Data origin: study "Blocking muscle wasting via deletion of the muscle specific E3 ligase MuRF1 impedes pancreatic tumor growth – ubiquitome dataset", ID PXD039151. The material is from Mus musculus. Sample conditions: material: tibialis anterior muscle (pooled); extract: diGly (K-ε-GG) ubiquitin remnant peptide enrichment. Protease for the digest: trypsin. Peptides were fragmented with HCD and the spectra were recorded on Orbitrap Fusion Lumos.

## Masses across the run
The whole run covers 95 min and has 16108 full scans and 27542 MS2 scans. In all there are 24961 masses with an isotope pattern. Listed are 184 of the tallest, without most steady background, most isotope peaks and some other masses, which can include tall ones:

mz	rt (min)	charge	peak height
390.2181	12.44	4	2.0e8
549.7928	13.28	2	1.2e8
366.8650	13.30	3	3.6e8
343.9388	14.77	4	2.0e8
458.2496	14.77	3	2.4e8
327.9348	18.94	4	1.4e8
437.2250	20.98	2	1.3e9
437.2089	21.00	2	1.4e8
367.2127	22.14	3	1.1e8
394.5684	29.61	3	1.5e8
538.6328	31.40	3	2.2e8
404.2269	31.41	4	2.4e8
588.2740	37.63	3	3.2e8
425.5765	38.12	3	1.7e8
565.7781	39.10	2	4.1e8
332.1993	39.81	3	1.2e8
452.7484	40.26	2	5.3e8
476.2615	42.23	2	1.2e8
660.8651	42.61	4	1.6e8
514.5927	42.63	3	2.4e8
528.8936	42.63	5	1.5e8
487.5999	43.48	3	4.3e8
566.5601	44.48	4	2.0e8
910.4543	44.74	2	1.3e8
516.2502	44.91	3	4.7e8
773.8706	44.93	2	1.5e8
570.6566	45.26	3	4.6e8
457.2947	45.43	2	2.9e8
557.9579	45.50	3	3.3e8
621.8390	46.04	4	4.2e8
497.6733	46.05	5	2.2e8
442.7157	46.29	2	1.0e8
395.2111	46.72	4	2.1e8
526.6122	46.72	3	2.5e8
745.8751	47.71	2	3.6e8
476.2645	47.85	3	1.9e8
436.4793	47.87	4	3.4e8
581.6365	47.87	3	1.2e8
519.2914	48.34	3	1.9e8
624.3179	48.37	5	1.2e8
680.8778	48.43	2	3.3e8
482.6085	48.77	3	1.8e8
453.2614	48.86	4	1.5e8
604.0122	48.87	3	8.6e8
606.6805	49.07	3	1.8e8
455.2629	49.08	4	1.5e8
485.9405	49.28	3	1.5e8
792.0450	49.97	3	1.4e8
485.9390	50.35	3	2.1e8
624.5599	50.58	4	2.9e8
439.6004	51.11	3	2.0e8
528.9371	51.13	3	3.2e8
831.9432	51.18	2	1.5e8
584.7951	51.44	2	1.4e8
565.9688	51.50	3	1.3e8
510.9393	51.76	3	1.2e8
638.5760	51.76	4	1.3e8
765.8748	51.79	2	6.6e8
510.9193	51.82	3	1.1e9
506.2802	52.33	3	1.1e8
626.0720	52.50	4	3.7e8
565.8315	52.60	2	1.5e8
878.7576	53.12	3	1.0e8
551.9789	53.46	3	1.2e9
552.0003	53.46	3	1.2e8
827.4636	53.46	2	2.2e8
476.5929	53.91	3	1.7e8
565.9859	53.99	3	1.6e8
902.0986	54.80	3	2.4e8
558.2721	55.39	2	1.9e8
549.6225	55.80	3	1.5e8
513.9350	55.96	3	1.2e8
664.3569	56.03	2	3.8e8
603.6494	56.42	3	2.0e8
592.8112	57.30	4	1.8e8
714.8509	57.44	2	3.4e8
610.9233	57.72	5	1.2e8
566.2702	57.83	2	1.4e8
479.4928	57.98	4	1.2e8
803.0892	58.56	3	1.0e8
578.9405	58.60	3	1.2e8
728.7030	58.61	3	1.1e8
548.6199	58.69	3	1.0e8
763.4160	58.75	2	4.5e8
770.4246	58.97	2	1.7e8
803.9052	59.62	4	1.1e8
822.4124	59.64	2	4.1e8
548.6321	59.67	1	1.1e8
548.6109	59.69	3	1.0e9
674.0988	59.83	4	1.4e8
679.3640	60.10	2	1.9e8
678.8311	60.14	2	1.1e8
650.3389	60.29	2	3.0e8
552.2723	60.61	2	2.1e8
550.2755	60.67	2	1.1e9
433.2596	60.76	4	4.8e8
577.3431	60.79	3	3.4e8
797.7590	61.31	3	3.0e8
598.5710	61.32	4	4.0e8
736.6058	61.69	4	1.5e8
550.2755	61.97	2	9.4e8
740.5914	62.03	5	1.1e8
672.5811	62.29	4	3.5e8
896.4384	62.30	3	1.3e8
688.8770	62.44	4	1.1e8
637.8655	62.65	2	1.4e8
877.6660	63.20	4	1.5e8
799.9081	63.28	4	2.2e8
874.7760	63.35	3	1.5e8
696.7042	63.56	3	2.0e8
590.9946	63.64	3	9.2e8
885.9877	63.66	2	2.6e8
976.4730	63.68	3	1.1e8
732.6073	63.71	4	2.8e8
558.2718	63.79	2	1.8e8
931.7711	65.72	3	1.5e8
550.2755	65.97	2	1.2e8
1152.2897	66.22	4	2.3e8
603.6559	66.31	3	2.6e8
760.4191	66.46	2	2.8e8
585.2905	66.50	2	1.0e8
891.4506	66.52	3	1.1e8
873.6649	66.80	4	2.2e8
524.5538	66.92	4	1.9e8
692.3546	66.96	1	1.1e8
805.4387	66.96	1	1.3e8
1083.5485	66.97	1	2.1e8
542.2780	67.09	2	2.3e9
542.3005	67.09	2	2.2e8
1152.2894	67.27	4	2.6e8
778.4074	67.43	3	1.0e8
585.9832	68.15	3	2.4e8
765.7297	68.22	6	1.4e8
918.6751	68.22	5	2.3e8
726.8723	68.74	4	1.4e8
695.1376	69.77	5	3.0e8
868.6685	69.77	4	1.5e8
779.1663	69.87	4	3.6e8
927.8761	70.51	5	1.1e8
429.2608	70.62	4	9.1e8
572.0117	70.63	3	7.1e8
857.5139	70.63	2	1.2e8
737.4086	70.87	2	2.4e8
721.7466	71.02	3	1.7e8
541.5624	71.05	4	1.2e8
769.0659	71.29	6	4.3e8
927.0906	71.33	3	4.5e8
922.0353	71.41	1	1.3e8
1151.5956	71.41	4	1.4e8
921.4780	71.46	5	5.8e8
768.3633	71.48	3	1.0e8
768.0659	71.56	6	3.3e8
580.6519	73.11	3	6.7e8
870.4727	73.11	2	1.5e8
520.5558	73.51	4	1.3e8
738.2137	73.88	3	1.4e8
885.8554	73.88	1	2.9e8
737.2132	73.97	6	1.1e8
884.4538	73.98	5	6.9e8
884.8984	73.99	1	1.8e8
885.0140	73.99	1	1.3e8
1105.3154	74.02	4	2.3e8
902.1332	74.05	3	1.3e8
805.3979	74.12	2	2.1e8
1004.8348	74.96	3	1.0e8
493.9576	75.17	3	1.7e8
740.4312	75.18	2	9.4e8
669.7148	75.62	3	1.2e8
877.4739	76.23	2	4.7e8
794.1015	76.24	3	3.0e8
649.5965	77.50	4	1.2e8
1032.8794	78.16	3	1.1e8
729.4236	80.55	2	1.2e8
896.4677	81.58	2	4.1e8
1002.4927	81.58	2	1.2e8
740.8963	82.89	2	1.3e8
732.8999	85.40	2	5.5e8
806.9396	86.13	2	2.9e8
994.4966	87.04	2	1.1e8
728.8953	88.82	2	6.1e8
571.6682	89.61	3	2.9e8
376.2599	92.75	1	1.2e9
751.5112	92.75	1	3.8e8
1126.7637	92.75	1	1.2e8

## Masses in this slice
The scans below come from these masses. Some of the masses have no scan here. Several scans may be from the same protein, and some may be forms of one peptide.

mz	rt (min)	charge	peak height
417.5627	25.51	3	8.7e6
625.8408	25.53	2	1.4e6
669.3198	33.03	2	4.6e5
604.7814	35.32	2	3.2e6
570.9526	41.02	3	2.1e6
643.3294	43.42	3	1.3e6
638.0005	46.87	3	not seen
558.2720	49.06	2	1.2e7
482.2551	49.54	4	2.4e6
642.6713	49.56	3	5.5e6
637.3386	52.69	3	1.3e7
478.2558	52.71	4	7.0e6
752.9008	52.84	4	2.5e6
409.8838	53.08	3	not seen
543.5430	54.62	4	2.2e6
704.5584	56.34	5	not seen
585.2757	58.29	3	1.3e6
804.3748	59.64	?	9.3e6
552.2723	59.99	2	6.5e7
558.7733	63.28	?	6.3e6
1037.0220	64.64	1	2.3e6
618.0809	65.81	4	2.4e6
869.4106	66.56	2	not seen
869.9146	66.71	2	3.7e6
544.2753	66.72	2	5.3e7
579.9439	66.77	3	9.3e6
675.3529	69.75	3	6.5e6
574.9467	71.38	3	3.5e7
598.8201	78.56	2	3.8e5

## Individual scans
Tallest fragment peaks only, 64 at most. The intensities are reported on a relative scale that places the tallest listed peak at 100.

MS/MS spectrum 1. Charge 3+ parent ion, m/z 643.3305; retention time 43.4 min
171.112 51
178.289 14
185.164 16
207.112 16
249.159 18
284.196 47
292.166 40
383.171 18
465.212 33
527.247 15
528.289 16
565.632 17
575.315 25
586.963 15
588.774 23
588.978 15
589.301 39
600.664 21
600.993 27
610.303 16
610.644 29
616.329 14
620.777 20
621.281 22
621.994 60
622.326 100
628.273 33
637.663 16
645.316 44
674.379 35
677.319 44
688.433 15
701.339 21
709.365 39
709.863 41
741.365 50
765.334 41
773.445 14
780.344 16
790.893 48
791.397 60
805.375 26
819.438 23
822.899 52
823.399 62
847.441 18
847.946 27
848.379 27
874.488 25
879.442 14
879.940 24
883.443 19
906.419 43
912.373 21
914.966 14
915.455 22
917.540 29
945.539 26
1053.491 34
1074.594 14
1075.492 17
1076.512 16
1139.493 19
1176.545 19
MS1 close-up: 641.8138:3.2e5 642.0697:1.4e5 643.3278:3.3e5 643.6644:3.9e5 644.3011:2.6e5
Peak labels: {"465.212": "y4", "628.273": "y5", "765.334": "y6", "383.171": "y6²⁺", "912.373": "y7", "1139.493": "y10", "620.777": "y11²⁺", "677.319": "y12²⁺", "741.365": "y13²⁺", "822.899": "y14²⁺", "879.442": "y15²⁺", "914.966": "y16²⁺", "610.303": "y16³⁺", "171.112": "b2", "284.196": "b3", "688.433": "b6", "917.540": "b9", "701.339": "y6-CH4SO", "1075.492": "y10-CH4SO", "1176.545": "y11-CH4SO", "588.774": "y11-CH4SO²⁺", "645.316": "y12-CH4SO²⁺", "709.365": "y13-CH4SO²⁺", "790.893": "y14-CH4SO²⁺", "847.441": "y15-CH4SO²⁺", "621.994": "prec-CH4SO³⁺", "637.663": "prec-NH3³⁺", "621.281": "y11²⁺ M+1", "622.326": "prec-CH4SO³⁺ M+1", "709.863": "y13-CH4SO²⁺ M+1", "791.397": "y14-CH4SO²⁺ M+1", "823.399": "y14²⁺ M+1", "847.946": "y15-CH4SO²⁺ M+1", "879.940": "y15²⁺ M+1"}
Candidate: VAIYKLTGAVM[Oxidation]HYGNM[Oxidation]K
ID confidence: 99%
Source protein: Myosin-4 (Myh4, Q5SX39)

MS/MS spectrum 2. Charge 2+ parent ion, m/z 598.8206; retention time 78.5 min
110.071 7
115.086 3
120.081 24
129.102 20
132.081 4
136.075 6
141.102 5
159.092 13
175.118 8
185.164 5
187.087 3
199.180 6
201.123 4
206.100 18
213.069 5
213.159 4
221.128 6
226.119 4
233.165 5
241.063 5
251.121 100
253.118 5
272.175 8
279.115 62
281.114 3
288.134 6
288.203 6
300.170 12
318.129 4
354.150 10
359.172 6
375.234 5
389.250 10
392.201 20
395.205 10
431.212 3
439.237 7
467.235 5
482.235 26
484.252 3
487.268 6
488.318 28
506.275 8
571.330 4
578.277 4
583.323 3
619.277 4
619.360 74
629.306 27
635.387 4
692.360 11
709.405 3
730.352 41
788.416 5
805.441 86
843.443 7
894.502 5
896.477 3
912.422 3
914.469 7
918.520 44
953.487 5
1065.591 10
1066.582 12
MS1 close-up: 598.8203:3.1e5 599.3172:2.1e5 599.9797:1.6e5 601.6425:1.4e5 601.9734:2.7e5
Peak labels: {"288.203": "y2", "389.250": "y3", "488.318": "y4", "619.360": "y5", "805.441": "y6", "918.520": "y7", "1065.591": "y8", "279.115": "b2", "392.201": "b3", "578.277": "b4", "788.416": "y6-NH3", "251.121": "a2", "201.123": "internal VT", "272.175": "internal LW-CO", "300.170": "internal LW", "318.129": "internal WM", "431.212": "internal LWM", "120.081": "immonium F", "159.092": "immonium W"}
Candidate: MFLWMVTRI
ID confidence: 99%
Source protein: Myosin-4 (Myh4, Q5SX39) (or a close relative)

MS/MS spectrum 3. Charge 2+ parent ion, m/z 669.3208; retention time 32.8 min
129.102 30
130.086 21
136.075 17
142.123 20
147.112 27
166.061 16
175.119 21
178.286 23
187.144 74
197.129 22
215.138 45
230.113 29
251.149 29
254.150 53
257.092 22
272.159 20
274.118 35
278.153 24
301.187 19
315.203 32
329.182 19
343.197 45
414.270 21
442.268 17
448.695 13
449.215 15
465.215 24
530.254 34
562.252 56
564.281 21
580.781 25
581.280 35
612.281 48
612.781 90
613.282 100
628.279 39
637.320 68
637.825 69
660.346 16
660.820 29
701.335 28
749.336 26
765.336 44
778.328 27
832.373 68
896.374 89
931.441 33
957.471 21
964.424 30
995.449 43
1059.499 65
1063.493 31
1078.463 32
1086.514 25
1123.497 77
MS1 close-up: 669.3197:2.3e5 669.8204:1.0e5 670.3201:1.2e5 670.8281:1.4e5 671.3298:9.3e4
Peak labels: {"147.112": "y1", "278.153": "y2", "449.215": "y4", "612.281": "y5", "749.336": "y6", "896.374": "y7", "448.695": "y7²⁺", "995.449": "y8", "1123.497": "y10", "562.252": "y10²⁺", "612.781": "y11²⁺", "215.138": "b2", "272.159": "b3", "343.197": "b4", "442.268": "b5", "129.102": "y1-H2O", "130.086": "y1-NH3", "832.373": "y7-CH4SO", "931.441": "y8-CH4SO", "1059.499": "y10-CH4SO", "530.254": "y10-CH4SO²⁺", "580.781": "y11-CH4SO²⁺", "197.129": "b2-H2O", "254.150": "b3-H2O", "187.144": "a2", "315.203": "a4", "414.270": "a5", "637.320": "prec-CH4SO²⁺", "230.113": "internal TGA", "329.182": "internal TGAV", "136.075": "immonium Y", "581.280": "y11-CH4SO²⁺ M+1", "613.282": "y11²⁺ M+1", "637.825": "prec-CH4SO²⁺ M+1"}
Candidate: LTGAVM[Oxidation]HYGNMK
ID confidence: 70%
Not ruled out: LTGAVMHYGNM[Oxidation]K, 25%
Source protein: Myosin-4 (Myh4, Q5SX39) (or a close relative)

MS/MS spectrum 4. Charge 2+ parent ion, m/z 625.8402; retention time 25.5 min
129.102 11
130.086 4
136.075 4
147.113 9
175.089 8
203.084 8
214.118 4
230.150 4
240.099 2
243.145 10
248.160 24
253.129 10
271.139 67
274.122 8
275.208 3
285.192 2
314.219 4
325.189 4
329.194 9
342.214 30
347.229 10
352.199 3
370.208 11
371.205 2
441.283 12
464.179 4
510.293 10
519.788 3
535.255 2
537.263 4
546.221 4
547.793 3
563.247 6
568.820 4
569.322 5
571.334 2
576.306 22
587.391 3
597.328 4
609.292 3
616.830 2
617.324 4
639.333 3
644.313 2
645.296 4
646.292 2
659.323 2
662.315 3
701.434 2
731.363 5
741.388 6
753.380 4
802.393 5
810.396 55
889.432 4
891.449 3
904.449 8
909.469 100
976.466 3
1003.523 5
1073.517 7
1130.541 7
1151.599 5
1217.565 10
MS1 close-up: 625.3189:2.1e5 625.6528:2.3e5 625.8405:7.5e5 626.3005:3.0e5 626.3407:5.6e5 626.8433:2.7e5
Peak labels: {"147.113": "y1", "248.160": "y2", "347.229": "y3", "510.293": "y4", "639.333": "y5", "753.380": "y6", "810.396": "y7", "909.469": "y8", "1151.599": "y9", "576.306": "y9²⁺", "342.214": "b2", "441.283": "b3", "741.388": "b6", "904.449": "b7", "1003.523": "b8", "129.102": "y1-H2O", "130.086": "y1-NH3", "230.150": "y2-H2O", "891.449": "y8-H2O", "325.189": "b2-NH3", "314.219": "a2", "616.830": "prec-H2O²⁺", "617.324": "prec-NH3²⁺", "271.139": "internal VGN", "464.179": "internal GNEY", "136.075": "immonium Y"}
Candidate: VK[GG]VGNEYVTK
ID confidence: 99%
Source protein: Myosin-4 (Myh4, Q5SX39) (or a close relative)

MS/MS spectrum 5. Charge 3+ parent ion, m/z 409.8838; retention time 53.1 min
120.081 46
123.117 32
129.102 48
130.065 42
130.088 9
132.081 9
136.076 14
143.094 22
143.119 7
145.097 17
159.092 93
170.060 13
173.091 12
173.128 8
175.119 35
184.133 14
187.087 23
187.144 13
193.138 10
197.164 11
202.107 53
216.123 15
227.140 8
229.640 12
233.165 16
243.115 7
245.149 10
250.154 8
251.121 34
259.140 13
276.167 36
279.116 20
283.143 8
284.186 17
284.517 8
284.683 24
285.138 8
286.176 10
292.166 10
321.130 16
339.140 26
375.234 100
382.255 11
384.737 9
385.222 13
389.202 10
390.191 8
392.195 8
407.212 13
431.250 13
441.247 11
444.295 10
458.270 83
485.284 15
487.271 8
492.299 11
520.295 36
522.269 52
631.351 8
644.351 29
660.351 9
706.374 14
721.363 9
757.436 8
Peak labels: {"175.119": "y1", "276.167": "y2", "375.234": "y3", "522.269": "y4", "407.212": "b3", "520.295": "b4", "706.374": "b5", "259.140": "y2-NH3", "458.270": "y4-CH4SO", "644.351": "y5-CH4SO", "757.436": "y6-CH4SO", "243.115": "b2-NH3", "389.202": "b3-H2O", "492.299": "a4", "120.081": "immonium F", "159.092": "immonium W"}
Candidate: KMFLWM[Oxidation]VTR
ID confidence: 99%
Source protein: Myosin-4 (Myh4, Q5SX39) (or a close relative)

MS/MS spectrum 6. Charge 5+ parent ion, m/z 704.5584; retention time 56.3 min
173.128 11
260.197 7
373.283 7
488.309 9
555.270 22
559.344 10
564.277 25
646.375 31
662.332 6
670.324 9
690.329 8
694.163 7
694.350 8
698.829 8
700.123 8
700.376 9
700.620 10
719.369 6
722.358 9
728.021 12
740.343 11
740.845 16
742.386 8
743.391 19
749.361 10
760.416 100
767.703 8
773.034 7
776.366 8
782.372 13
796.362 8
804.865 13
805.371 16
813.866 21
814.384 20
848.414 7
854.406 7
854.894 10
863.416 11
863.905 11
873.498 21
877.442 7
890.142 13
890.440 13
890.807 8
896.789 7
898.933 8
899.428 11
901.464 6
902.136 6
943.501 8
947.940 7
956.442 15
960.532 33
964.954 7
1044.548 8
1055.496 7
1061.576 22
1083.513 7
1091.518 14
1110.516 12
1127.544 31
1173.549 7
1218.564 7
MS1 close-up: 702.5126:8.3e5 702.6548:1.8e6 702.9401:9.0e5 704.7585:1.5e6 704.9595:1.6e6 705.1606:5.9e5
Peak labels: {"260.197": "y2", "373.283": "y3", "488.309": "y4", "559.344": "y5", "646.375": "y6", "760.416": "y7", "873.498": "y8", "960.532": "y9", "1061.576": "y10", "1127.544": "b9", "564.277": "b9²⁺", "670.324": "b11²⁺", "698.829": "b12²⁺", "749.361": "b13²⁺", "813.866": "b14²⁺", "863.416": "b15²⁺", "898.933": "b16²⁺", "956.442": "b17²⁺", "1091.518": "b20²⁺", "728.021": "b20³⁺", "782.372": "b21³⁺", "743.391": "y7-NH3", "943.501": "y9-NH3", "1044.548": "y10-NH3", "1110.516": "b9-NH3", "555.270": "b9-H2O²⁺", "740.343": "b13-H2O²⁺", "740.845": "b13-NH3²⁺", "804.865": "b14-H2O²⁺", "805.371": "b14-NH3²⁺", "854.406": "b15-H2O²⁺", "854.894": "b15-NH3²⁺", "947.940": "b17-NH3²⁺", "899.428": "b16²⁺ M+1"}
Candidate: QKQREEQAEPDGTEVADKAAYLTSLNSADLLK
ID confidence: 99%
Source protein: Myosin-4 (Myh4, Q5SX39)

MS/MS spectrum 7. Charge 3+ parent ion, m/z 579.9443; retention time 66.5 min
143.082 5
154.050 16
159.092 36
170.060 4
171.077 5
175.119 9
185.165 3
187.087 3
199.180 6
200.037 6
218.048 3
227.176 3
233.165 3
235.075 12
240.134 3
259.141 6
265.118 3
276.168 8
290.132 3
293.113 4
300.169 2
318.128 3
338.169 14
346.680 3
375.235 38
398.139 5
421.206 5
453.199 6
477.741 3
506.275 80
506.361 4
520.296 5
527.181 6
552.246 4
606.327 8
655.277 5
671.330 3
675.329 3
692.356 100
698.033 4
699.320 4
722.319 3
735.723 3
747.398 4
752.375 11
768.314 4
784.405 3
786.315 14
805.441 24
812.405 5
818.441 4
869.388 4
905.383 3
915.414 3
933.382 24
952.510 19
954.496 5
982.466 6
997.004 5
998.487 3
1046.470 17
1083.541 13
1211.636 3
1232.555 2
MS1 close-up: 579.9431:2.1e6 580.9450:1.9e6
Relative to scan 5, the neutral mass is about 510.18 Da heavier. Recurring here: scan 5's y1, y2 and y3.
Peak labels: {"175.119": "y1", "276.168": "y2", "375.235": "y3", "506.275": "y4", "692.356": "y5", "346.680": "y5²⁺", "805.441": "y6", "952.510": "y7", "1083.541": "y8", "1211.636": "y9", "606.327": "y9²⁺", "752.375": "y11²⁺", "235.075": "b2", "398.139": "b3", "527.181": "b4", "655.277": "b5", "786.315": "b6", "933.382": "b7", "1046.470": "b8", "1232.555": "b9", "259.141": "y2-NH3", "675.329": "y5-NH3", "338.169": "y5-NH3²⁺", "171.077": "b2-CH4SO", "722.319": "b6-CH4SO", "768.314": "b6-H2O", "869.388": "b7-CH4SO", "982.466": "b8-CH4SO", "265.118": "internal YE-CO", "290.132": "internal WM-CO", "293.113": "internal YE", "300.169": "internal LW", "318.128": "internal WM", "421.206": "internal YEK", "520.296": "internal KMFL", "552.246": "internal YEKM", "159.092": "immonium W"}
Candidate: SM[Oxidation]YEKMFLWMVTR
ID confidence: 99%
Source protein: Myosin-4 (Myh4, Q5SX39)

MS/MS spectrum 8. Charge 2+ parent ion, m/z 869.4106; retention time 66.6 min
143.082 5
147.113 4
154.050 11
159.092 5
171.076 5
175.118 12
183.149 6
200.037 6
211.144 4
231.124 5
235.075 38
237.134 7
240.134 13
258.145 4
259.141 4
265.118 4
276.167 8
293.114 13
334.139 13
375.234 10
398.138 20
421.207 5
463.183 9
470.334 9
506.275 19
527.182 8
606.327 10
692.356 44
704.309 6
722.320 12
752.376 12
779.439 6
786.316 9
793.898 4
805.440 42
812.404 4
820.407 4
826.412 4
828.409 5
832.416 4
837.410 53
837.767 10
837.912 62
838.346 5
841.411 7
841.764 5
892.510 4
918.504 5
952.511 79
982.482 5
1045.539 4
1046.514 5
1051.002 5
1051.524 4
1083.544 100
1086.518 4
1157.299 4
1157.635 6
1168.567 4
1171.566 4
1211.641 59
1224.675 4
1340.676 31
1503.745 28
The same neutral mass as scan 7, at another charge and at about the same time. The peaks in common include that scan's y4, y5, y6, y7, y8, y9, y9²⁺ and y11²⁺.
Peak labels: {"175.118": "y1", "276.167": "y2", "375.234": "y3", "506.275": "y4", "692.356": "y5", "805.440": "y6", "952.511": "y7", "1083.544": "y8", "1211.641": "y9", "606.327": "y9²⁺", "1340.676": "y10", "1503.745": "y11", "752.376": "y11²⁺", "235.075": "b2", "398.138": "b3", "527.182": "b4", "786.316": "b6", "259.141": "y2-NH3", "171.076": "b2-CH4SO", "334.139": "b3-CH4SO", "463.183": "b4-CH4SO", "722.320": "b6-CH4SO", "837.410": "prec-CH4SO²⁺", "240.134": "internal EK-H2O", "258.145": "internal EK", "265.118": "internal YE-CO", "293.114": "internal YE", "421.207": "internal YEK", "159.092": "immonium W", "837.912": "prec-CH4SO²⁺ M+1"}
Candidate: SM[Oxidation]YEKMFLWMVTR
ID confidence: 99%
Source protein: Myosin-4 (Myh4, Q5SX39)

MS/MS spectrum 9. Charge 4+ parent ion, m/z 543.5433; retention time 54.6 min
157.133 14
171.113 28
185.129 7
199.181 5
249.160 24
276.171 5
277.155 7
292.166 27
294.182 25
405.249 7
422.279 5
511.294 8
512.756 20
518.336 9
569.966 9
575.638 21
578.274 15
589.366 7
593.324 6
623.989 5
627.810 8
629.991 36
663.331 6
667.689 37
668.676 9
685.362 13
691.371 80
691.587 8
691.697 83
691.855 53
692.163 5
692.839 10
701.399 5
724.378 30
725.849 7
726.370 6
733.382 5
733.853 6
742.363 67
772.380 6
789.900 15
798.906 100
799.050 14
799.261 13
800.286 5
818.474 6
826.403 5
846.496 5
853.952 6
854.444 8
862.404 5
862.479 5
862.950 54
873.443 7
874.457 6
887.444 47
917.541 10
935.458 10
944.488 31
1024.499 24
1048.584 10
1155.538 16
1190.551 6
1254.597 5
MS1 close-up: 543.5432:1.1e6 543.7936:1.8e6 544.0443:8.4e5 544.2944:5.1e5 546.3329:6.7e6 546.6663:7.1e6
Relative to scan 1, this peptide measures about 243.17 Da heavier. The peaks in common include scan 1's b2 and b9. Shifted by that mass, divided by the ion's charge: scan 1's y7 to 1155.538 (y9 here), y11²⁺ to 742.363 (y13²⁺ here), y12²⁺ to 798.906 (y14²⁺ here), y13²⁺ to 862.950 (y15²⁺ here), y14²⁺ to 944.488 (y16²⁺ here).
Peak labels: {"294.182": "y2", "422.279": "y3", "724.378": "y6", "887.444": "y7", "1024.499": "y8", "512.756": "y8²⁺", "1155.538": "y9", "578.274": "y9²⁺", "1254.597": "y10", "627.810": "y10²⁺", "663.331": "y11²⁺", "742.363": "y13²⁺", "798.906": "y14²⁺", "862.950": "y15²⁺", "575.638": "y15³⁺", "944.488": "y16²⁺", "629.991": "y16³⁺", "667.689": "y17³⁺", "691.371": "y18³⁺", "171.113": "b2", "846.496": "b8", "917.541": "b9", "276.171": "y2-H2O", "277.155": "y2-NH3", "405.249": "y3-NH3", "733.853": "y13-NH3²⁺", "789.900": "y14-H2O²⁺", "853.952": "y15-H2O²⁺", "854.444": "y15-NH3²⁺", "157.133": "internal AI-CO", "185.129": "internal AI", "292.166": "internal YK", "518.336": "internal IYKL"}
Candidate: VAIYKLTGAVMHYGNMKFK
ID confidence: 99%
Source protein: Myosin-4 (Myh4, Q5SX39)

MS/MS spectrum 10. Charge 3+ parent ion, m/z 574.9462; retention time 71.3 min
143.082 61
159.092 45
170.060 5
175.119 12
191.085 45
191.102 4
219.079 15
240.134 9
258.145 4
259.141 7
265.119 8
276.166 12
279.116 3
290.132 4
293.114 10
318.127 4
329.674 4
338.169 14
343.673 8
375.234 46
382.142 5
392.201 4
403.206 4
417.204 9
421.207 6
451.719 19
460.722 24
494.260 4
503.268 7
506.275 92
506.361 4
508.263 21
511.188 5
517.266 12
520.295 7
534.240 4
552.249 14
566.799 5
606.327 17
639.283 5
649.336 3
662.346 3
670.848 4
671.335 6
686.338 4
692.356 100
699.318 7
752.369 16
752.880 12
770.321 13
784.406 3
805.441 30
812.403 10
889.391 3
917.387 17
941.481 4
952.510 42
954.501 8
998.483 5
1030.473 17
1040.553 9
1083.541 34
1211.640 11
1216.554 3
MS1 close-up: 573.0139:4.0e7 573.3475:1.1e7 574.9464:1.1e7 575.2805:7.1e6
Peak labels: {"175.119": "y1", "276.166": "y2", "375.234": "y3", "506.275": "y4", "692.356": "y5", "805.441": "y6", "952.510": "y7", "1083.541": "y8", "1211.640": "y9", "606.327": "y9²⁺", "670.848": "y10²⁺", "752.369": "y11²⁺", "219.079": "b2", "382.142": "b3", "511.188": "b4", "639.283": "b5", "770.321": "b6", "917.387": "b7", "1030.473": "b8", "1216.554": "b9", "259.141": "y2-NH3", "338.169": "y5-NH3²⁺", "191.085": "a2", "889.391": "a7", "240.134": "internal EK-H2O", "258.145": "internal EK", "265.119": "internal YE-CO", "279.116": "internal MF", "290.132": "internal WM-CO", "293.114": "internal YE", "318.127": "internal WM", "392.201": "internal MFL", "421.207": "internal YEK", "520.295": "internal KMFL", "552.249": "internal MYEK", "159.092": "immonium W"}
Candidate: SMYEKMFLWMVTR selected as M+1
ID confidence: 80%
Not ruled out: AM[Oxidation]YEKMFLWMVTR selected as M+1, 20%
Source protein: Myosin-4 (Myh4, Q5SX39), if the peptide is right

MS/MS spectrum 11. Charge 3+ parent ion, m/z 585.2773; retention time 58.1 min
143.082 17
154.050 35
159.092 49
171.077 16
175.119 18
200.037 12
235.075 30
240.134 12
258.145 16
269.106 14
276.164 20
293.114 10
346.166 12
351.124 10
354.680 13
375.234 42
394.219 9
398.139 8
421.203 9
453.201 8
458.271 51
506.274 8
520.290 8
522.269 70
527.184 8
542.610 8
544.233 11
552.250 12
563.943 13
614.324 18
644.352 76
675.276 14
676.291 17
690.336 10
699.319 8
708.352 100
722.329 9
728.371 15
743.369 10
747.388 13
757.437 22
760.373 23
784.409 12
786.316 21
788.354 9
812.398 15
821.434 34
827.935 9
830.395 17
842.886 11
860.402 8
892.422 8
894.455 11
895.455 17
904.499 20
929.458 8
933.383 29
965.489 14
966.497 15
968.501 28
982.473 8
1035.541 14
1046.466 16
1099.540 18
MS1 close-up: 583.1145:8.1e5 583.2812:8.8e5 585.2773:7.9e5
Relative to scan 7, the neutral mass is about 16.00 Da heavier. The peaks in common include scan 7's b3, b4, b6, b7, b8, y1, y2 and y3. Shifted by that mass, divided by the ion's charge: that scan's y4 to 522.269, y5 to 708.352, y5²⁺ to 354.680, y6 to 821.434, y7 to 968.501.
Peak labels: {"175.119": "y1", "276.164": "y2", "375.234": "y3", "522.269": "y4", "708.352": "y5", "354.680": "y5²⁺", "821.434": "y6", "968.501": "y7", "1099.540": "y8", "614.324": "y9²⁺", "760.373": "y11²⁺", "235.075": "b2", "398.139": "b3", "527.184": "b4", "786.316": "b6", "933.383": "b7", "1046.466": "b8", "458.271": "y4-CH4SO", "644.352": "y5-CH4SO", "690.336": "y5-H2O", "346.166": "y5-NH3²⁺", "757.437": "y6-CH4SO", "904.499": "y7-CH4SO", "1035.541": "y8-CH4SO", "728.371": "y11-CH4SO²⁺", "171.077": "b2-CH4SO", "982.473": "b8-CH4SO", "563.943": "prec-CH4SO³⁺", "240.134": "internal EK-H2O", "258.145": "internal EK", "293.114": "internal YE", "552.250": "internal YEKM", "159.092": "immonium W"}
Candidate: SM[Oxidation]YEKMFLWM[Oxidation]VTR
ID confidence: 99%
Source protein: Myosin-4 (Myh4, Q5SX39)
Probably co-isolated: MHGAFMLAFDLKDEK, 3+, precursor 584.95. Ions: b2 269.106, b5 544.233, b6 675.276, y6 747.388, b7 788.354, y7 894.455, y8 965.489

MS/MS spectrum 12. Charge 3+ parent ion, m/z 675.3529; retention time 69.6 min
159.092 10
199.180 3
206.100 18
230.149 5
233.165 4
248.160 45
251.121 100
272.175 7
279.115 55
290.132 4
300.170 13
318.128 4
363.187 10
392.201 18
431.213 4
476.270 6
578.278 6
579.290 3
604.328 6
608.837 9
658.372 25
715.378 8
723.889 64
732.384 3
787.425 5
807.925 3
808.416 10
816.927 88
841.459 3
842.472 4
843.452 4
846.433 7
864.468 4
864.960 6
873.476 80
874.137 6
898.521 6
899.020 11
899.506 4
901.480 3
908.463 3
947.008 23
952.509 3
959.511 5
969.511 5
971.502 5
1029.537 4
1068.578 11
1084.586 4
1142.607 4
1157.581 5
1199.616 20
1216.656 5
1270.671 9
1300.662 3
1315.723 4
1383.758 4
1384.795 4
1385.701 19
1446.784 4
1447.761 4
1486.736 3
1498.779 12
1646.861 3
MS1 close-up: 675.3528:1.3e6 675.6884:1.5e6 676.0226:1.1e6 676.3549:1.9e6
Relative to scan 2, this peptide measures about 827.41 Da heavier. Recurring here: that scan's b2, b3 and b4. Moved by the same mass: scan 2's y3 to 1216.656 (y10 here), y4 to 1315.723 (y11 here), y5 to 1446.784 (y12 here).
Peak labels: {"248.160": "y2", "363.187": "y3", "476.270": "y4", "604.328": "y5", "732.384": "y6", "846.433": "y7", "959.511": "y8", "1216.656": "y10", "608.837": "y10²⁺", "1315.723": "y11", "658.372": "y11²⁺", "1446.784": "y12", "723.889": "y12²⁺", "816.927": "y13²⁺", "873.476": "y14²⁺", "947.008": "y15²⁺", "279.115": "b2", "392.201": "b3", "578.278": "b4", "230.149": "y2-H2O", "1199.616": "y10-NH3", "715.378": "y12-NH3²⁺", "807.925": "y13-H2O²⁺", "808.416": "y13-NH3²⁺", "864.468": "y14-H2O²⁺", "864.960": "y14-NH3²⁺", "251.121": "a2", "272.175": "internal LW-CO", "290.132": "internal WM-CO", "300.170": "internal LW", "318.128": "internal WM", "431.213": "internal LWM", "159.092": "immonium W"}
Candidate: MFLWMVTRINQQLDTK
ID confidence: 99%
Source protein: Myosin-4 (Myh4, Q5SX39) (or a close relative)

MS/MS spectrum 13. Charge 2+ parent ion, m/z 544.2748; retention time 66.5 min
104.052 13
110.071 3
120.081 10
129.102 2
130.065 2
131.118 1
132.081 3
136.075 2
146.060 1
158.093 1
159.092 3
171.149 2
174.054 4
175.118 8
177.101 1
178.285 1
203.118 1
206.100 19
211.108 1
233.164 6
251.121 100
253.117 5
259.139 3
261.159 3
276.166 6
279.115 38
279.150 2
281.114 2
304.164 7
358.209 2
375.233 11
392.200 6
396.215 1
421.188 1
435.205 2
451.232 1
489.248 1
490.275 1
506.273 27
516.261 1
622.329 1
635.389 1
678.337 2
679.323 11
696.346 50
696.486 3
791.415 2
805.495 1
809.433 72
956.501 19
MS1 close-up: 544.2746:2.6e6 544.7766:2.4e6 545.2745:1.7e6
Against scan 2, the neutral mass is about 109.09 Da lighter. Shared peaks include scan 2's b2 and b3. Moved by the same mass: scan 2's y6 to 696.346 (y5 here), y7 to 809.433 (y6 here), y8 to 956.501 (y7 here).
Peak labels: {"175.118": "y1", "276.166": "y2", "375.233": "y3", "506.273": "y4", "696.346": "y5", "809.433": "y6", "956.501": "y7", "279.115": "b2", "392.200": "b3", "158.093": "y1-NH3", "259.139": "y2-NH3", "358.209": "y3-NH3", "489.248": "y4-NH3", "678.337": "y5-H2O", "679.323": "y5-NH3", "791.415": "y6-H2O", "396.215": "y6-H2O²⁺", "251.121": "a2", "233.164": "internal FL-CO", "261.159": "internal FL", "304.164": "internal LW[Trp->Kynurenin]", "421.188": "internal W[Trp->Kynurenin]MV", "435.205": "internal LW[Trp->Kynurenin]M", "451.232": "internal FLW[Trp->Kynurenin]", "104.052": "immonium M", "120.081": "immonium F", "159.092": "immonium W"}
Candidate: MFLW[Trp->Kynurenin]MVTR
ID confidence: 90%
Source protein: Myosin-4 (Myh4, Q5SX39) (or a close relative)

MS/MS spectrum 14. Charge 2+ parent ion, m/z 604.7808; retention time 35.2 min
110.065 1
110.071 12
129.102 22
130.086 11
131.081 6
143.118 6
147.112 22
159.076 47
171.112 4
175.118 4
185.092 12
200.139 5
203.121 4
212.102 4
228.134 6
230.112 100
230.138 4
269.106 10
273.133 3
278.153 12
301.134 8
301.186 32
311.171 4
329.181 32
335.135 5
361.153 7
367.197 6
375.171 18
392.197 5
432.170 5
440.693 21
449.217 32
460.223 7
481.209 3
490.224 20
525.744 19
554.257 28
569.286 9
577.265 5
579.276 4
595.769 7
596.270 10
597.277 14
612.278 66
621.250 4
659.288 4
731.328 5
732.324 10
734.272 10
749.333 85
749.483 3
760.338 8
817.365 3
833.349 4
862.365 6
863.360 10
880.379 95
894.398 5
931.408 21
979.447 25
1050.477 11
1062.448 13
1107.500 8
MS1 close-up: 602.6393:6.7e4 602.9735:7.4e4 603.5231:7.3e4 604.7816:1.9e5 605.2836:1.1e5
Peak labels: {"147.112": "y1", "278.153": "y2", "392.197": "y3", "449.217": "y4", "612.278": "y5", "749.333": "y6", "375.171": "y6²⁺", "880.379": "y7", "440.693": "y7²⁺", "979.447": "y8", "490.224": "y8²⁺", "1050.477": "y9", "525.744": "y9²⁺", "1107.500": "y10", "554.257": "y10²⁺", "159.076": "b2", "230.112": "b3", "329.181": "b4", "460.223": "b5", "597.277": "b6", "760.338": "b7", "817.365": "b8", "931.408": "b9", "1062.448": "b10", "129.102": "y1-H2O", "130.086": "y1-NH3", "863.360": "y7-NH3", "212.102": "b3-H2O", "311.171": "b4-H2O", "579.276": "b6-H2O", "131.081": "a2", "301.186": "a4", "569.286": "a6", "595.769": "prec-H2O²⁺", "596.270": "prec-NH3²⁺", "143.118": "internal AV-CO", "171.112": "internal AV", "228.134": "internal GAV", "269.106": "internal MH", "335.135": "internal YGN", "432.170": "internal MHY", "110.071": "immonium H"}
Candidate: TGAVMHYGNMK
ID confidence: 99%
Source protein: Myosin-4 (Myh4, Q5SX39) (or a close relative)

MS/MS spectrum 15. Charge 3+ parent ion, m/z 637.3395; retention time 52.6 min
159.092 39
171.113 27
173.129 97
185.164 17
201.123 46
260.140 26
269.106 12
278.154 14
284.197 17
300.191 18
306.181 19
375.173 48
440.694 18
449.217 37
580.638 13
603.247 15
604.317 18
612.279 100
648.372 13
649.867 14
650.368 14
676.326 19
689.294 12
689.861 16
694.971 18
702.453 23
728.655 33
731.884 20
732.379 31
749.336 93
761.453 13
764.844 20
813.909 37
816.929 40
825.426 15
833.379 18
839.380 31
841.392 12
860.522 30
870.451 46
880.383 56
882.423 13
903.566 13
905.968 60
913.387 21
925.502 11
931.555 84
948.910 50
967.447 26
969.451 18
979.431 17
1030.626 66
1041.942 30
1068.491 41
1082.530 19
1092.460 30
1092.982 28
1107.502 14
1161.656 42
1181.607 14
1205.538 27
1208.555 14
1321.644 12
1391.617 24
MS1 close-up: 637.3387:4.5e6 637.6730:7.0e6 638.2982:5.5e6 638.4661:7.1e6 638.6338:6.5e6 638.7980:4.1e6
Against scan 1, the neutral mass is about 17.97 Da lighter. The peaks in common include that scan's b2 and b3. Shifted by that mass, divided by the ion's charge: that scan's y13²⁺ to 732.379, y14²⁺ to 813.909, y15²⁺ to 870.451, y16²⁺ to 905.968, y16³⁺ to 604.317.
Peak labels: {"278.154": "y2", "449.217": "y4", "612.279": "y5", "749.336": "y6", "375.173": "y6²⁺", "880.383": "y7", "440.694": "y7²⁺", "1107.502": "y10", "1208.555": "y11", "1321.644": "y12", "732.379": "y13²⁺", "813.909": "y14²⁺", "870.451": "y15²⁺", "580.638": "y15³⁺", "905.968": "y16²⁺", "604.317": "y16³⁺", "171.113": "b2", "284.197": "b3", "702.453": "b6", "860.522": "b8", "931.555": "b9", "1030.626": "b10", "649.867": "b12²⁺", "816.929": "b15²⁺", "260.140": "y2-H2O", "903.566": "a9", "269.106": "internal MH", "306.181": "internal YK[Methyl]", "650.368": "b12²⁺ M+1"}
Candidate: VAIYK[Methyl]LTGAVMHYGNMK
ID confidence: 90%
Source protein: Myosin-4 (Myh4, Q5SX39)

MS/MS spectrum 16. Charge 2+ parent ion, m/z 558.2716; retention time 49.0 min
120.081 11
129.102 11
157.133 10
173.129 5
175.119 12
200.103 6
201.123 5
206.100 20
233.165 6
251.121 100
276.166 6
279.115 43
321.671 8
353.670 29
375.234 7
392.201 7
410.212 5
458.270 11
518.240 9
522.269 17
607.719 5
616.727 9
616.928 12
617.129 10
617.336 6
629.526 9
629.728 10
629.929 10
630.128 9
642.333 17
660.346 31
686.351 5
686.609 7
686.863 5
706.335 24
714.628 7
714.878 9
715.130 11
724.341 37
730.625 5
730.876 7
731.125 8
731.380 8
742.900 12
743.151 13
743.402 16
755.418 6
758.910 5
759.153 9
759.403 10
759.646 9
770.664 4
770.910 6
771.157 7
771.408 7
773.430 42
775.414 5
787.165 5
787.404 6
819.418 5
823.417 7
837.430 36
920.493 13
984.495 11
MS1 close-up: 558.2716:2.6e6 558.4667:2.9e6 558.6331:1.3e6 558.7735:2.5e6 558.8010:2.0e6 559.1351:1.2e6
Relative to scan 5, the neutral mass is about 112.10 Da lighter. The peaks in common include that scan's y1, y2, y3 and y4.
Peak labels: {"175.119": "y1", "276.166": "y2", "375.234": "y3", "522.269": "y4", "724.341": "y5", "837.430": "y6", "984.495": "y7", "279.115": "b2", "392.201": "b3", "458.270": "y4-CH4SO", "660.346": "y5-CH4SO", "706.335": "y5-H2O", "353.670": "y5-H2O²⁺", "773.430": "y6-CH4SO", "819.418": "y6-H2O", "410.212": "y6-H2O²⁺", "920.493": "y7-CH4SO", "251.121": "a2", "173.129": "internal VT-CO", "201.123": "internal VT", "120.081": "immonium F"}
Candidate: MFLW[Oxidation]M[Oxidation]VTR
ID confidence: 90%
Source protein: Myosin-4 (Myh4, Q5SX39) (or a close relative)

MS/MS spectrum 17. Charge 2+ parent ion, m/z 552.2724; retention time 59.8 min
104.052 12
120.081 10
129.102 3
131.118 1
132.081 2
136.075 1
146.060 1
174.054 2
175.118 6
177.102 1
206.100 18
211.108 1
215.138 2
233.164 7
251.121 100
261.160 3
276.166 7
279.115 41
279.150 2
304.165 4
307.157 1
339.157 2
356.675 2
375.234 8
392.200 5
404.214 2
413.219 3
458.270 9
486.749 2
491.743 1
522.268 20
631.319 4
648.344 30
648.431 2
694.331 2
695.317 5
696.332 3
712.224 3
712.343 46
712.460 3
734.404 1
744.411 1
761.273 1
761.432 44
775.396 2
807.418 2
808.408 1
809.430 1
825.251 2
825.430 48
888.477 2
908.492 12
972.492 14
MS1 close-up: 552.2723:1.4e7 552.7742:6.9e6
Compared with scan 16, the neutral mass is about 12.00 Da lighter. Recurring here: that scan's b2, b3, y1, y2, y3 and y4. Shifted by that mass: scan 16's y5 to 712.343, y6 to 825.430, y7 to 972.492.
Peak labels: {"175.118": "y1", "276.166": "y2", "375.234": "y3", "522.268": "y4", "712.343": "y5", "356.675": "y5²⁺", "825.430": "y6", "413.219": "y6²⁺", "972.492": "y7", "486.749": "y7²⁺", "279.115": "b2", "392.200": "b3", "458.270": "y4-CH4SO", "648.344": "y5-CH4SO", "694.331": "y5-H2O", "695.317": "y5-NH3", "761.432": "y6-CH4SO", "807.418": "y6-H2O", "808.408": "y6-NH3", "404.214": "y6-H2O²⁺", "908.492": "y7-CH4SO", "251.121": "a2", "233.164": "internal FL-CO", "261.160": "internal FL", "304.165": "internal LW[Trp->Kynurenin]", "104.052": "immonium M", "120.081": "immonium F"}
Candidate: MFLW[Trp->Kynurenin]M[Oxidation]VTR
ID confidence: 90%
Source protein: Myosin-4 (Myh4, Q5SX39) (or a close relative)

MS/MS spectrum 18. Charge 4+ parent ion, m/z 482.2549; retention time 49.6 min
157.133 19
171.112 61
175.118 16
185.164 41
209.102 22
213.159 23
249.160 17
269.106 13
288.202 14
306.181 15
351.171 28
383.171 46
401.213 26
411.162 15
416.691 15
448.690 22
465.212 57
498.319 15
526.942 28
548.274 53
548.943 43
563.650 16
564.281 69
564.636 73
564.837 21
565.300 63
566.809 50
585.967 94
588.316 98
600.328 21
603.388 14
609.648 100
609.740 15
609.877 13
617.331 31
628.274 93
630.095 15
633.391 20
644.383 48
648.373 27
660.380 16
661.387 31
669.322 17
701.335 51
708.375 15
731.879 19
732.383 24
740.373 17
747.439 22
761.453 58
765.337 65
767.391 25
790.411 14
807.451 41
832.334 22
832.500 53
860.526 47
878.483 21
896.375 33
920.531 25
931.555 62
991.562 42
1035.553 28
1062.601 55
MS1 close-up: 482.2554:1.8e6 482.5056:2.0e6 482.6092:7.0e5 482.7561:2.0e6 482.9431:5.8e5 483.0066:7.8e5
Compared with scan 1, this peptide measures about 1.98 Da lighter. Shared peaks include scan 1's b2, y4, y5, y6 and y6²⁺. Moved by the same mass, divided by the ion's charge: scan 1's y13²⁺ to 740.373, y16³⁺ to 609.648.
Peak labels: {"465.212": "y4", "628.274": "y5", "765.337": "y6", "383.171": "y6²⁺", "896.375": "y7", "448.690": "y7²⁺", "669.322": "y12²⁺", "740.373": "y13²⁺", "548.274": "y14³⁺", "585.967": "y15³⁺", "609.648": "y16³⁺", "171.112": "b2", "860.526": "b8", "931.555": "b9", "401.213": "y4-CH4SO", "564.281": "y5-CH4SO", "701.335": "y6-CH4SO", "351.171": "y6-CH4SO²⁺", "416.691": "y7-CH4SO²⁺", "708.375": "y13-CH4SO²⁺"}
Candidate: VAIYK[Methyl]LTGAVMHYGNM[Oxidation]K
ID confidence: 85%
Not ruled out: other, 15%
Source protein: Myosin-4 (Myh4, Q5SX39)

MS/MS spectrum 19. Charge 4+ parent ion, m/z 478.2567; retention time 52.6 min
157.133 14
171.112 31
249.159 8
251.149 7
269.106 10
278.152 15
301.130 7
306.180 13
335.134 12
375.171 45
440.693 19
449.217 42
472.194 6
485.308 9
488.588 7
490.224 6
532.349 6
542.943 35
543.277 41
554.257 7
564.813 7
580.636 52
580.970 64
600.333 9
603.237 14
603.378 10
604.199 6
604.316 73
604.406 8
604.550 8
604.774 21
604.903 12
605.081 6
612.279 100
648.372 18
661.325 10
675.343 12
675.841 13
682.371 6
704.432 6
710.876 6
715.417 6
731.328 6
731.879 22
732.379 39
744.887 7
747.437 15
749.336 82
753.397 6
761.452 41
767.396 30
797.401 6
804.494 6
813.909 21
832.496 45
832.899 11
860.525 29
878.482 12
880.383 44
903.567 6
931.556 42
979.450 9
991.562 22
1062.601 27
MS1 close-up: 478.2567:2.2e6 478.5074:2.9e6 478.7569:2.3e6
The same neutral mass as scan 15, at another charge and at about the same time. Recurring here: scan 15's y6, y6²⁺, y7, y7²⁺, y13²⁺, y14²⁺, y15³⁺ and y16³⁺.
Peak labels: {"278.152": "y2", "449.217": "y4", "612.279": "y5", "749.336": "y6", "375.171": "y6²⁺", "880.383": "y7", "440.693": "y7²⁺", "979.450": "y8", "490.224": "y8²⁺", "554.257": "y10²⁺", "604.774": "y11²⁺", "661.325": "y12²⁺", "732.379": "y13²⁺", "488.588": "y13³⁺", "813.909": "y14²⁺", "542.943": "y14³⁺", "580.636": "y15³⁺", "604.316": "y16³⁺", "171.112": "b2", "860.525": "b8", "931.556": "b9", "903.567": "a9", "269.106": "internal MH", "301.130": "internal HY", "306.180": "internal YK[Methyl]", "335.134": "internal YGN", "472.194": "internal HYGN", "532.349": "internal IYK[Methyl]L", "543.277": "y14³⁺ M+1", "580.970": "y15³⁺ M+1"}
Candidate: VAIYK[Methyl]LTGAVMHYGNMK
ID confidence: 90%
Source protein: Myosin-4 (Myh4, Q5SX39)

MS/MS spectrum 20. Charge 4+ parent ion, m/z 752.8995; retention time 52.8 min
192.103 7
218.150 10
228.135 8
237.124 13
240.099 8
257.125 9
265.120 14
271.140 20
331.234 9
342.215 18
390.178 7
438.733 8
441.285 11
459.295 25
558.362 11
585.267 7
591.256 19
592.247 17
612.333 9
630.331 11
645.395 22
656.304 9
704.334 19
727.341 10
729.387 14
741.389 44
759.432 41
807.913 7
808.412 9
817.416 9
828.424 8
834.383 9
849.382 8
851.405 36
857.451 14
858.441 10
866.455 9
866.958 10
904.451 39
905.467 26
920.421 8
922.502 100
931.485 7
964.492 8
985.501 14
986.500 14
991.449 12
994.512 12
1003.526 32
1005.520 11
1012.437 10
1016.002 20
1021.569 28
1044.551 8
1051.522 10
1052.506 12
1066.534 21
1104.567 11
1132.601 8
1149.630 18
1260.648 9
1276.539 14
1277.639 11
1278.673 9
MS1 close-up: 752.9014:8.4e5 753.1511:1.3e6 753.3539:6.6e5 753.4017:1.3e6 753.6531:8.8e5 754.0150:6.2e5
Against scan 4, this peptide measures about 1757.90 Da heavier. The peaks in common include that scan's b2, b3, b6, b7 and b8.
Peak labels: {"218.150": "y2", "331.234": "y3", "459.295": "y5", "558.362": "y6", "645.395": "y7", "759.432": "y8", "922.502": "y9", "1021.569": "y10", "1149.630": "y11", "342.215": "b2", "441.285": "b3", "741.389": "b6", "904.451": "b7", "1003.526": "b8", "1104.567": "b9", "866.455": "b14²⁺", "994.512": "b16²⁺", "905.467": "y9-NH3", "1132.601": "y11-NH3", "1260.648": "y12-NH3", "1044.551": "y19-NH3²⁺", "985.501": "b8-H2O", "986.500": "b8-NH3", "807.913": "b13-H2O²⁺", "808.412": "b13-NH3²⁺", "857.451": "b14-H2O²⁺", "228.135": "internal VQ", "257.125": "internal QQ", "271.140": "internal VGN", "866.958": "b14²⁺ M+1"}
Candidate: VK[GG]VGNEYVTK[GG]GQTVQQVYNSVGALAK
ID confidence: 65%
Not ruled out: other, 35%
Source protein: Myosin-4 (Myh4, Q5SX39) (or a close relative), if the peptide is right

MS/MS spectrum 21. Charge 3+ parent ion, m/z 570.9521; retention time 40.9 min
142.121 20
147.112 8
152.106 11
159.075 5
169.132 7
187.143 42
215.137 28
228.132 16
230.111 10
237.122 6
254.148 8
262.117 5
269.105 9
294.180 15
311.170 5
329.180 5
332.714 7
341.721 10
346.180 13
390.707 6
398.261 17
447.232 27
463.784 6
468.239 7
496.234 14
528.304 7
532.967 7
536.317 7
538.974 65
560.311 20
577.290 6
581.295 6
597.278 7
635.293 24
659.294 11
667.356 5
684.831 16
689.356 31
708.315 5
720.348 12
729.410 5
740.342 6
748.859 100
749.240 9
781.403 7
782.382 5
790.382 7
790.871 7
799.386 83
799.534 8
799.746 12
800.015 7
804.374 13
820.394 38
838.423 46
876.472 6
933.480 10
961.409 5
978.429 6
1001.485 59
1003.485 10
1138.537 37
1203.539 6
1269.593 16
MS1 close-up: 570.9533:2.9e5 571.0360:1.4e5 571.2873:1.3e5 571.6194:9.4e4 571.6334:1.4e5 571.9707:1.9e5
Peak labels: {"147.112": "y1", "294.180": "y2", "536.317": "y3", "667.356": "y4", "781.403": "y5", "838.423": "y6", "1001.485": "y7", "1138.537": "y8", "1269.593": "y9", "635.293": "y9²⁺", "684.831": "y10²⁺", "720.348": "y11²⁺", "748.859": "y12²⁺", "799.386": "y13²⁺", "215.137": "b2", "740.342": "y12-NH3²⁺", "790.382": "y13-H2O²⁺", "790.871": "y13-NH3²⁺", "254.148": "b3-H2O", "187.143": "a2", "159.075": "internal TG", "228.132": "internal GAV", "230.111": "internal TGA", "269.105": "internal MH", "329.180": "internal TGAV"}
Candidate: LTGAVMHYGNMK[GG]FK
ID confidence: 98%
Source protein: Myosin-4 (Myh4, Q5SX39) (or a close relative)

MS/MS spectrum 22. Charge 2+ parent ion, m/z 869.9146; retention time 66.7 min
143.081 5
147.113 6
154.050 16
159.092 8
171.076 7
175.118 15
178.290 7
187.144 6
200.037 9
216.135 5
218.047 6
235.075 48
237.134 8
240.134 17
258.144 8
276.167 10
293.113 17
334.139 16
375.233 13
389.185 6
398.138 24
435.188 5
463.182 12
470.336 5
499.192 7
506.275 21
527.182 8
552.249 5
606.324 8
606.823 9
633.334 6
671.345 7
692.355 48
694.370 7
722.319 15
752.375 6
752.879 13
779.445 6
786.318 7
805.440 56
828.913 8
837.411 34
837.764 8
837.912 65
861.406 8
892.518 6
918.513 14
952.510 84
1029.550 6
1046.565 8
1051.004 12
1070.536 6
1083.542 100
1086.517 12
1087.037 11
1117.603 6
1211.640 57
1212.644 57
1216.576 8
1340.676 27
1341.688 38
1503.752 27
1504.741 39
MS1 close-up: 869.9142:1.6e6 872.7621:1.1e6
Peak labels: {"175.118": "y1", "276.167": "y2", "375.233": "y3", "506.275": "y4", "692.355": "y5", "805.440": "y6", "952.510": "y7", "1083.542": "y8", "1211.640": "y9", "606.324": "y9²⁺", "1340.676": "y10", "1503.752": "y11", "752.375": "y11²⁺", "235.075": "b2", "398.138": "b3", "527.182": "b4", "786.318": "b6", "171.076": "b2-CH4SO", "334.139": "b3-CH4SO", "463.182": "b4-CH4SO", "722.319": "b6-CH4SO", "837.411": "prec-CH4SO²⁺", "240.134": "internal EK-H2O", "258.144": "internal EK", "293.113": "internal YE", "389.185": "internal EKM", "552.249": "internal YEKM", "159.092": "immonium W", "606.823": "y9²⁺ M+1", "752.879": "y11²⁺ M+1", "837.912": "prec-CH4SO²⁺ M+1", "1212.644": "y9 M+1", "1341.688": "y10 M+1"}
Candidate: SM[Oxidation]YEKMFLWMVTR selected as M+1
ID confidence: 99%
Source protein: Myosin-4 (Myh4, Q5SX39)

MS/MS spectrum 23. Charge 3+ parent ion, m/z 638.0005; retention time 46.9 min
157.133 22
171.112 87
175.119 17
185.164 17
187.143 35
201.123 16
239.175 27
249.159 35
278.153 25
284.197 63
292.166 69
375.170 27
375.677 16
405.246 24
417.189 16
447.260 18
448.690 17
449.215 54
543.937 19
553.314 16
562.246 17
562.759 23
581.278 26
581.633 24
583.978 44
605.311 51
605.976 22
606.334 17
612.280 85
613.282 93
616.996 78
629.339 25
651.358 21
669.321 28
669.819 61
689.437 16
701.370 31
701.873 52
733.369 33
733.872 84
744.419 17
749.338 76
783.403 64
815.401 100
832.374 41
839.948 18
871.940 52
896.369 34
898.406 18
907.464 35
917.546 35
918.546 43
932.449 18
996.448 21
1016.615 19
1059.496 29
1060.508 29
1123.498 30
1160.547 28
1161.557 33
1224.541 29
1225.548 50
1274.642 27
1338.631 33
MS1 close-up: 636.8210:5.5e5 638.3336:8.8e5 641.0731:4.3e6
Against scan 1, the neutral mass is about 15.99 Da lighter. Recurring here: scan 1's b2, b3 and b9. Shifted by that mass, divided by the ion's charge: scan 1's y4 to 449.215, y5 to 612.280, y6 to 749.338, y6²⁺ to 375.170, y7 to 896.369.
Peak labels: {"278.153": "y2", "449.215": "y4", "612.280": "y5", "749.338": "y6", "375.170": "y6²⁺", "896.369": "y7", "448.690": "y7²⁺", "1123.498": "y10", "562.246": "y10²⁺", "1224.541": "y11", "669.321": "y12²⁺", "733.369": "y13²⁺", "171.112": "b2", "284.197": "b3", "447.260": "b4", "917.546": "b9", "1016.615": "b10", "832.374": "y7-CH4SO", "1059.496": "y10-CH4SO", "1160.547": "y11-CH4SO", "701.370": "y13-CH4SO²⁺", "405.246": "internal IYK", "701.873": "y13-CH4SO²⁺ M+1", "1060.508": "y10-CH4SO M+1", "1161.557": "y11-CH4SO M+1"}
Candidate: VAIYKLTGAVM[Oxidation]HYGNMK
ID confidence: 99%
Source protein: Myosin-4 (Myh4, Q5SX39)

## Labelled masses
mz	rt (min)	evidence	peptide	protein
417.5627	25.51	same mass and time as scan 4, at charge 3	VK[GG]VGNEYVTK	Myh4 (or a close relative)
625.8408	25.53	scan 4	VK[GG]VGNEYVTK	Myh4 (or a close relative)
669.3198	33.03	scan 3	LTGAVM[Oxidation]HYGNMK (site uncertain)	Myh4 (or a close relative)
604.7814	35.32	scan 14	TGAVMHYGNMK	Myh4 (or a close relative)
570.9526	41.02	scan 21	LTGAVMHYGNMK[GG]FK	Myh4 (or a close relative)
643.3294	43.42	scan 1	VAIYKLTGAVM[Oxidation]HYGNM[Oxidation]K	Myh4
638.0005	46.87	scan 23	VAIYKLTGAVM[Oxidation]HYGNMK	Myh4
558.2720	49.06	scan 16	MFLW[Oxidation]M[Oxidation]VTR	Myh4 (or a close relative)
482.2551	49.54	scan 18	VAIYK[Methyl]LTGAVMHYGNM[Oxidation]K	Myh4
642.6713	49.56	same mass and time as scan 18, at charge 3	VAIYK[Methyl]LTGAVMHYGNM[Oxidation]K	Myh4
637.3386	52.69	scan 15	VAIYK[Methyl]LTGAVMHYGNMK	Myh4
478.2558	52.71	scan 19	VAIYK[Methyl]LTGAVMHYGNMK	Myh4
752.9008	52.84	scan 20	VK[GG]VGNEYVTK[GG]GQTVQQVYNSVGALAK (uncertain)	Myh4 (or a close relative), if the peptide is right
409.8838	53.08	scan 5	KMFLWM[Oxidation]VTR	Myh4 (or a close relative)
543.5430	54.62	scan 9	VAIYKLTGAVMHYGNMKFK	Myh4
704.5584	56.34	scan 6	QKQREEQAEPDGTEVADKAAYLTSLNSADLLK	Myh4
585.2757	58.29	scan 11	SM[Oxidation]YEKMFLWM[Oxidation]VTR	Myh4
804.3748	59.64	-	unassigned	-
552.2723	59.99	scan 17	MFLW[Trp->Kynurenin]M[Oxidation]VTR	Myh4 (or a close relative)
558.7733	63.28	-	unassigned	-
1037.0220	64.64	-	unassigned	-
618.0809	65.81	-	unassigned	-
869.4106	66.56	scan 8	SM[Oxidation]YEKMFLWMVTR	Myh4
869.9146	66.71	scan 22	SM[Oxidation]YEKMFLWMVTR selected as M+1	Myh4
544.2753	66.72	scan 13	MFLW[Trp->Kynurenin]MVTR	Myh4 (or a close relative)
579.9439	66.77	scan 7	SM[Oxidation]YEKMFLWMVTR	Myh4
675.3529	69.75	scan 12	MFLWMVTRINQQLDTK	Myh4 (or a close relative)
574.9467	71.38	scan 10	SMYEKMFLWMVTR selected as M+1 (uncertain)	Myh4, if the peptide is right
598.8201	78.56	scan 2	MFLWMVTRI	Myh4 (or a close relative)

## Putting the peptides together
- Scans 1, 2, 3, 4, 5, 6, 7, 8, 9, 11, 12, 13, 14, 15, 16, 17, 18, 19, 21, 22 and 23: 12 peptides of Myosin-4 (Myh4, Q5SX39). These scans cover residues 350-400, 407-416 and 433-453 of its 1939 residues. 8 of the peptides could also come from a close relative. Scans 10 and 20 may belong here too.